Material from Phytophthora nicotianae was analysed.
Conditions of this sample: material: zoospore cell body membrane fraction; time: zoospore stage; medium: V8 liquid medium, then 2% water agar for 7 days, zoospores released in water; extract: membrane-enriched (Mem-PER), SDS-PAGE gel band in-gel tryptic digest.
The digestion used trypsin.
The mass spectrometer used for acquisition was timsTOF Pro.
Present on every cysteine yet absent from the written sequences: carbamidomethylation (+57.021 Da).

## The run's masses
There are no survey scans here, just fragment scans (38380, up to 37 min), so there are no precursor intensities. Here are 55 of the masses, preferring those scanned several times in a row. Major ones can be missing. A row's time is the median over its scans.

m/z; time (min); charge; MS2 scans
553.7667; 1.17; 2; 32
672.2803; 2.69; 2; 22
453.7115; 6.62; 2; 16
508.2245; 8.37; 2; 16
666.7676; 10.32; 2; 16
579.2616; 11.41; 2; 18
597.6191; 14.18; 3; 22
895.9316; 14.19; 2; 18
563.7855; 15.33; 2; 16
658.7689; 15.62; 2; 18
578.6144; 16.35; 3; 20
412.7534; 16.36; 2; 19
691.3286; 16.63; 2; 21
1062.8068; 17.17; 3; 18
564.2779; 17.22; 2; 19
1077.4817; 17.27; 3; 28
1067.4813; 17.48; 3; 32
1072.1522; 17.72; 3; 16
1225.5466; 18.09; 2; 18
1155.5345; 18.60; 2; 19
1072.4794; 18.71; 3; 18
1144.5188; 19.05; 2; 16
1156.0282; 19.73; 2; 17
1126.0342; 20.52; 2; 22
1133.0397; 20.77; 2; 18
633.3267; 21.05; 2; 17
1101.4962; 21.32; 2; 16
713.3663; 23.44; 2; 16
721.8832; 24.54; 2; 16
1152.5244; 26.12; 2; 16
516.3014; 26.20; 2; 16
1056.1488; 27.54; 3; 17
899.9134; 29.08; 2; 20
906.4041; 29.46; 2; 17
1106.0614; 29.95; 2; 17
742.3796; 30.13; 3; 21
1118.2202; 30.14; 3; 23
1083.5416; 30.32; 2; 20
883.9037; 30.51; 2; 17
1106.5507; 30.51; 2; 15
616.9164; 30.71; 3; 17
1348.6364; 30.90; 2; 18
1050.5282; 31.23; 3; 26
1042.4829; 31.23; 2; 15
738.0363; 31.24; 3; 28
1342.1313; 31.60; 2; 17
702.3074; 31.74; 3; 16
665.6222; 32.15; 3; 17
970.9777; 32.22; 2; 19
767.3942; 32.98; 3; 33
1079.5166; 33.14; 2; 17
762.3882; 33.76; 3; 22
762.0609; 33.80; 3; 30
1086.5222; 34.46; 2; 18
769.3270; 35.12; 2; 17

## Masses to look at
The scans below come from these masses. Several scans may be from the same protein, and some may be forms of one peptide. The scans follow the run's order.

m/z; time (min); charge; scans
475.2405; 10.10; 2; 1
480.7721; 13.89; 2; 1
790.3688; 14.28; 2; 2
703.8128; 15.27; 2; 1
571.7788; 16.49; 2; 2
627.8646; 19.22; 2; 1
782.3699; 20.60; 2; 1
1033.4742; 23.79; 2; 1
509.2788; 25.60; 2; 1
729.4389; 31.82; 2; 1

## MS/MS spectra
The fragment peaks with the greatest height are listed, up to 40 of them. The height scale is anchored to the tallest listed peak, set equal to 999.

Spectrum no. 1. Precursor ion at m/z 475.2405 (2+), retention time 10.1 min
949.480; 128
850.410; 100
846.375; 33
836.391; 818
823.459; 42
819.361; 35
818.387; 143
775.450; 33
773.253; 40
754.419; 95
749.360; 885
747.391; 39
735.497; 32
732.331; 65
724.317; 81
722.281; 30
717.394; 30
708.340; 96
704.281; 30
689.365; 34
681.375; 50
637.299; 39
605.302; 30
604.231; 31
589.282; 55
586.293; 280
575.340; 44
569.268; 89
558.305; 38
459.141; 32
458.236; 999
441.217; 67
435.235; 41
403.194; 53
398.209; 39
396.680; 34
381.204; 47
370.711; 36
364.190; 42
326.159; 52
Suggested sequence: LSYQPGER
Match confidence: probable
Other possibilities: -
Fragment matches:
y4 458.236
y6 749.360
y7 836.391
y5 586.293
y7-H2O 818.387
precursor 949.480
y5-NH3 569.268
y6-NH3 732.331
b3 364.190
y7-NH3 819.361

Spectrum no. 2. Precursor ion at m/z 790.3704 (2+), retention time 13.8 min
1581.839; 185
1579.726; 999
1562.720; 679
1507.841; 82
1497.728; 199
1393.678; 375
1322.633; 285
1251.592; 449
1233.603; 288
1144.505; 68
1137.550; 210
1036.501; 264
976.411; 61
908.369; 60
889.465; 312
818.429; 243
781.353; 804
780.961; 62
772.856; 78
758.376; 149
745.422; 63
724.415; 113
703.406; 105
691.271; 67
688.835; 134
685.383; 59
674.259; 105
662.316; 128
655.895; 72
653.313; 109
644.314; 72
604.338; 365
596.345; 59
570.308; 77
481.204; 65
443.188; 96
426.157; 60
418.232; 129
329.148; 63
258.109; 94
Suggested sequence: DAAANTM[Oxidation]ADVSVSSPK
Match confidence: confident
Other possibilities: -
Fragment matches:
precursor 1579.726
y12 1251.592
y14 1393.678
y6 604.338
y9 889.465
y13 1322.633
y10 1036.501
y8 818.429
y11 1137.550
precursor-CH4SO 2+ 758.376
y14-NH3 2+ 688.835
y4 418.232
y13-NH3 2+ 653.313
y7 703.406
b5 443.188
b3 258.109
b12-H2O 1144.505
b7 691.271
b4 329.148
b10 976.411
b5-NH3 426.157
y7-H2O 685.383

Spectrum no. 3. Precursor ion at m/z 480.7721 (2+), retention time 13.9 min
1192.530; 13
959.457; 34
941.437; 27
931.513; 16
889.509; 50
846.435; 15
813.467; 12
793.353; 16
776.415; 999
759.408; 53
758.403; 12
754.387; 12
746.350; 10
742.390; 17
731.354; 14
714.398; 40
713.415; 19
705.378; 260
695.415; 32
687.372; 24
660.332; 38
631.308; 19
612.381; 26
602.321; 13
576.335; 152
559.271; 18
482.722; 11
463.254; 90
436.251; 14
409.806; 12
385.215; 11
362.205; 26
Suggested sequence: ALAELTSGAK
Match confidence: confident
Other possibilities: -
Fragment matches:
y8 776.415
y7 705.378
y6 576.335
y5 463.254
y9 889.509
y4 362.205
y7-H2O 687.372
y9-H2O 2+ 436.251
y8-H2O 758.403
b4 385.215

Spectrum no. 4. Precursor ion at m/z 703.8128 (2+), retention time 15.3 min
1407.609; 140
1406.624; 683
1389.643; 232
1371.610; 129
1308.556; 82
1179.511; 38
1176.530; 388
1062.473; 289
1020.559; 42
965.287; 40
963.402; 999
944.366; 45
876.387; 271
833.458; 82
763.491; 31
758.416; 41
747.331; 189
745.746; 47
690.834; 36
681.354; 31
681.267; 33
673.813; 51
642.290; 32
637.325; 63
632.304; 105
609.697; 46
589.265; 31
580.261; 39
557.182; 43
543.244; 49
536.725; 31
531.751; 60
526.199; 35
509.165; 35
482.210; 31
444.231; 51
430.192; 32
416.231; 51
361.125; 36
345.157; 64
Suggested sequence: VMNVSEDADGVDR
Match confidence: probable
Other possibilities: -
Fragment matches:
y9 963.402
precursor 1406.624
y11 1176.530
y10 1062.473
y8 876.387
y7 747.331
y6 632.304
b3 345.157
y10 2+ 531.751
b4 444.231
y5-H2O 543.244
b9-NH3 944.366
y11-NH3 2+ 580.261
b6-H2O 642.290
y9 2+ 482.210

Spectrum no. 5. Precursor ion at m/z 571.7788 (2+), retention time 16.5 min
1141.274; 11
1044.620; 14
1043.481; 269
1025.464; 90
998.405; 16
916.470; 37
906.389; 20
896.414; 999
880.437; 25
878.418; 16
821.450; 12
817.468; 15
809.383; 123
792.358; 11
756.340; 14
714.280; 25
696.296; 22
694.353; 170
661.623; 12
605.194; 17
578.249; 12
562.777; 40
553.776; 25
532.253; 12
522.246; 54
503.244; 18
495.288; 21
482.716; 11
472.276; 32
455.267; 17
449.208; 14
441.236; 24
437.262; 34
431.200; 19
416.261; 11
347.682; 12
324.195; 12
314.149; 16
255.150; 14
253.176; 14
Suggested sequence: VFSDEQYVR
Match confidence: confident
Other possibilities: -
Fragment matches:
y7 896.414
y8 1043.481
y5 694.353
y6 809.383
y8-H2O 1025.464
y8 2+ 522.246
precursor-H2O 2+ 562.777
b4-H2O 431.200
b4 449.208
b5 578.249
y5 2+ 347.682
y6-NH3 792.358

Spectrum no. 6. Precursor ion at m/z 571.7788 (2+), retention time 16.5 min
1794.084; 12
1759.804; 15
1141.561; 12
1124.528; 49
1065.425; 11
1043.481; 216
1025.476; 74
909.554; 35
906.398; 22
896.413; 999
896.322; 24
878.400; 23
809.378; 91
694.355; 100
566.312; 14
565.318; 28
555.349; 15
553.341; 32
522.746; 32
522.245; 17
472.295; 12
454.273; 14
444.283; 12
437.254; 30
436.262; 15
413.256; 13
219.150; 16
Same precursor as scan 5 and at about the same time. Recurring here: scan 5's y5, y6, y7, y8 and y8 2+.
Suggested sequence: VFSDEQYVR
Match confidence: confident
Other possibilities: -
Fragment matches:
y7 896.413
y8 1043.481
y5 694.355
y6 809.378
y8-H2O 1025.476
y3 437.254
y4 565.318
y7-H2O 878.400
y8 2+ 522.245
a2 219.150

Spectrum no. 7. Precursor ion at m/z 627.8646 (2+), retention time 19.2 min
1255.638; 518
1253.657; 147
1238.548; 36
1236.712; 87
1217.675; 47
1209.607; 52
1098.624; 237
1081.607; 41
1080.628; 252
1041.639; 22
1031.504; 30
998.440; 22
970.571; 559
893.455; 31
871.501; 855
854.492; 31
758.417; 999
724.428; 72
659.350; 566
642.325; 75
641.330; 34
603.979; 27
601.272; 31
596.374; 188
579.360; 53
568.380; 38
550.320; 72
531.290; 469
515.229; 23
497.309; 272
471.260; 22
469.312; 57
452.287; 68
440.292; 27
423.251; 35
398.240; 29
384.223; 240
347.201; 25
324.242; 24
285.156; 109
Suggested sequence: GVQVLVQPSTAR
Match confidence: confident
Other possibilities: -
Fragment matches:
y7 758.417
y8 871.501
y6 659.350
y9 970.571
y5 531.290
b5 497.309
y10-H2O 1080.628
b4 384.223
y10 1098.624
b6 596.374
b3 285.156
y6-NH3 642.325
b7 724.428
a5 469.312
b6-NH3 579.360
y10-NH3 1081.607
a6 568.380
y6-H2O 641.330
y3 347.201

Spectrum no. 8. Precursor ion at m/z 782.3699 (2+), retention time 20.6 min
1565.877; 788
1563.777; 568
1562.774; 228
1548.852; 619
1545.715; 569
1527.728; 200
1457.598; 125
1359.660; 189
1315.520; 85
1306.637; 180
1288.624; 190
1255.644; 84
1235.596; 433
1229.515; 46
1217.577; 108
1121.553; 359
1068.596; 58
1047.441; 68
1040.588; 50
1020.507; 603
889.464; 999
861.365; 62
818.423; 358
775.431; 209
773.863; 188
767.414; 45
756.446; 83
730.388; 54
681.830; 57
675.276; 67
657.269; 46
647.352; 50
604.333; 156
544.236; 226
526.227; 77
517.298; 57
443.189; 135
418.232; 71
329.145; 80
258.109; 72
Compared with scan 2, this peptide measures about 16.00 Da lighter. The peaks in common include that scan's b3, b4, b5, y4, y6, y8 and y9. Shifted by that mass: that scan's b7 to 675.276, y10 to 1020.507, y11 to 1121.553, y12 to 1235.596, y13 to 1306.637.
Suggested sequence: DAAANTMADVSVSSPK
Match confidence: confident
Other possibilities: -
Fragment matches:
y9 889.464
y10 1020.507
y12 1235.596
y11 1121.553
y8 818.423
b6 544.236
y13-H2O 1288.624
y14-H2O 1359.660
precursor-NH3 2+ 773.863
y13 1306.637
y6 604.333
b5 443.189
y12-H2O 1217.577
b4 329.145
b6-H2O 526.227
b3 258.109
y4 418.232
b11 1047.441
b7 675.276
y5 517.298
b7-H2O 657.269

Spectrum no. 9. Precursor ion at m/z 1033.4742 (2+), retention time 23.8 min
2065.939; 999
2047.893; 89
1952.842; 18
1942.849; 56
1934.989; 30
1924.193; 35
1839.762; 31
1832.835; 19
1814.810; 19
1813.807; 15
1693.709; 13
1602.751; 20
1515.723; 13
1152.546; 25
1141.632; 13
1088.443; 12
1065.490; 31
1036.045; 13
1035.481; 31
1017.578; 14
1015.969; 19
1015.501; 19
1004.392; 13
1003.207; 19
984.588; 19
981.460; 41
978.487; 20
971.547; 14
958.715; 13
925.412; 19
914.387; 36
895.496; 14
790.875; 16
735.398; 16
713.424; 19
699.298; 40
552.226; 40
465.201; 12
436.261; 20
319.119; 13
Suggested sequence: LLEGEDAHLSSSQFSSGSQS
Match confidence: probable
Other possibilities: -
Fragment matches:
precursor 2065.939
b19-H2O 1942.849
y7 699.298
y6 552.226
y9 914.387
y18 1839.762
b11 1152.546
b9 978.487
b18-H2O 1814.810
b18 1832.835
y19 1952.842
y17-NH3 1693.709
y5 465.201
y11 1088.443

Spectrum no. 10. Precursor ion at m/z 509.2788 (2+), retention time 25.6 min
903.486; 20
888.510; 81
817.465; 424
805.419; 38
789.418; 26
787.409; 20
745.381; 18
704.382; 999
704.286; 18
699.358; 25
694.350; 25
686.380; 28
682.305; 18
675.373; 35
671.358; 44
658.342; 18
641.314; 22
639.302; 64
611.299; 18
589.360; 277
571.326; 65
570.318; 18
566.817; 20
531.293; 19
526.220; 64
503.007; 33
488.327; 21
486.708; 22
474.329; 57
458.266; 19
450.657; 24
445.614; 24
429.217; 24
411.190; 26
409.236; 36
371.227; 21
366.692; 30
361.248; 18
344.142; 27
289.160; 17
Suggested sequence: EALDDIITK
Match confidence: confident
Other possibilities: -
Fragment matches:
y6 704.382
y7 817.465
y5 589.360
y8 888.510
b6-H2O 639.302
b5-H2O 526.220
y4 474.329
y7 2+ 409.236
y6-H2O 686.380
b4-H2O 411.190
y3 361.248

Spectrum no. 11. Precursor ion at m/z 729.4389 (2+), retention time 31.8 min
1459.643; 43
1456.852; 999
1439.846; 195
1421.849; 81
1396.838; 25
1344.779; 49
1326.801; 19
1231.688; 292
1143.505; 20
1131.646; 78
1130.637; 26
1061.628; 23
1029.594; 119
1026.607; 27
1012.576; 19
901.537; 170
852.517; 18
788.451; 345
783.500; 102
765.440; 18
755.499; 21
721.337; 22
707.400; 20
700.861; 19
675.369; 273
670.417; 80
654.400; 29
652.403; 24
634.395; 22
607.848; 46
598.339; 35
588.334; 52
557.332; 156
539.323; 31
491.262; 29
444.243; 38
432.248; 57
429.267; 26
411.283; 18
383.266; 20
Suggested sequence: ILTTQLISGVAVDK
Match confidence: confident
Other possibilities: -
Fragment matches:
y8 788.451
y12 1231.688
y7 675.369
y9 901.537
b5 557.332
y10 1029.594
b7 783.500
b6 670.417
y4 432.248
y6 588.334
y13 1344.779
internal-LTTQ 444.243
b5-H2O 539.323
b10 1026.607
y11 1130.637
b4 429.267
b6-H2O 652.403
a7 755.499
y10-NH3 1012.576
b8-H2O 852.517

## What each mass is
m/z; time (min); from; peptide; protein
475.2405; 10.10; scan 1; LSYQPGER; Uncharacterized protein (A0A0W8DHQ3)
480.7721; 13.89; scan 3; ALAELTSGAK; Uncharacterized protein (A0A0W8DHQ3)
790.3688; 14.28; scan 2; DAAANTM[Oxidation]ADVSVSSPK; Uncharacterized protein (A0A0W8DHQ3)
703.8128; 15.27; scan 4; VMNVSEDADGVDR; Uncharacterized protein (A0A0W8DHQ3)
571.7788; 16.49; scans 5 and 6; VFSDEQYVR; Uncharacterized protein (A0A0W8DHQ3)
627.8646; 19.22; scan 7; GVQVLVQPSTAR; Uncharacterized protein (A0A0W8DHQ3)
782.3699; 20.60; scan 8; DAAANTMADVSVSSPK; Uncharacterized protein (A0A0W8DHQ3)
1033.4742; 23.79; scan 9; LLEGEDAHLSSSQFSSGSQS; -
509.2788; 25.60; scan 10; EALDDIITK; Uncharacterized protein (A0A0W8DHQ3)
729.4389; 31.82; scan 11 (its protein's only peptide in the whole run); ILTTQLISGVAVDK; Atypical/ABC1/ABC1-A protein kinase (W2L4I4) (rests on one peptide)

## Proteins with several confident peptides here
- Scans 1, 2, 3, 4, 5, 6, 7, 8 and 10: 7 peptides of Uncharacterized protein (AM588_10008590, A0A0W8DHQ3). These scans cover residues 34-54, 508-516, 519-528, 552-567, 621-633 and 896-903 of its 1042 residues.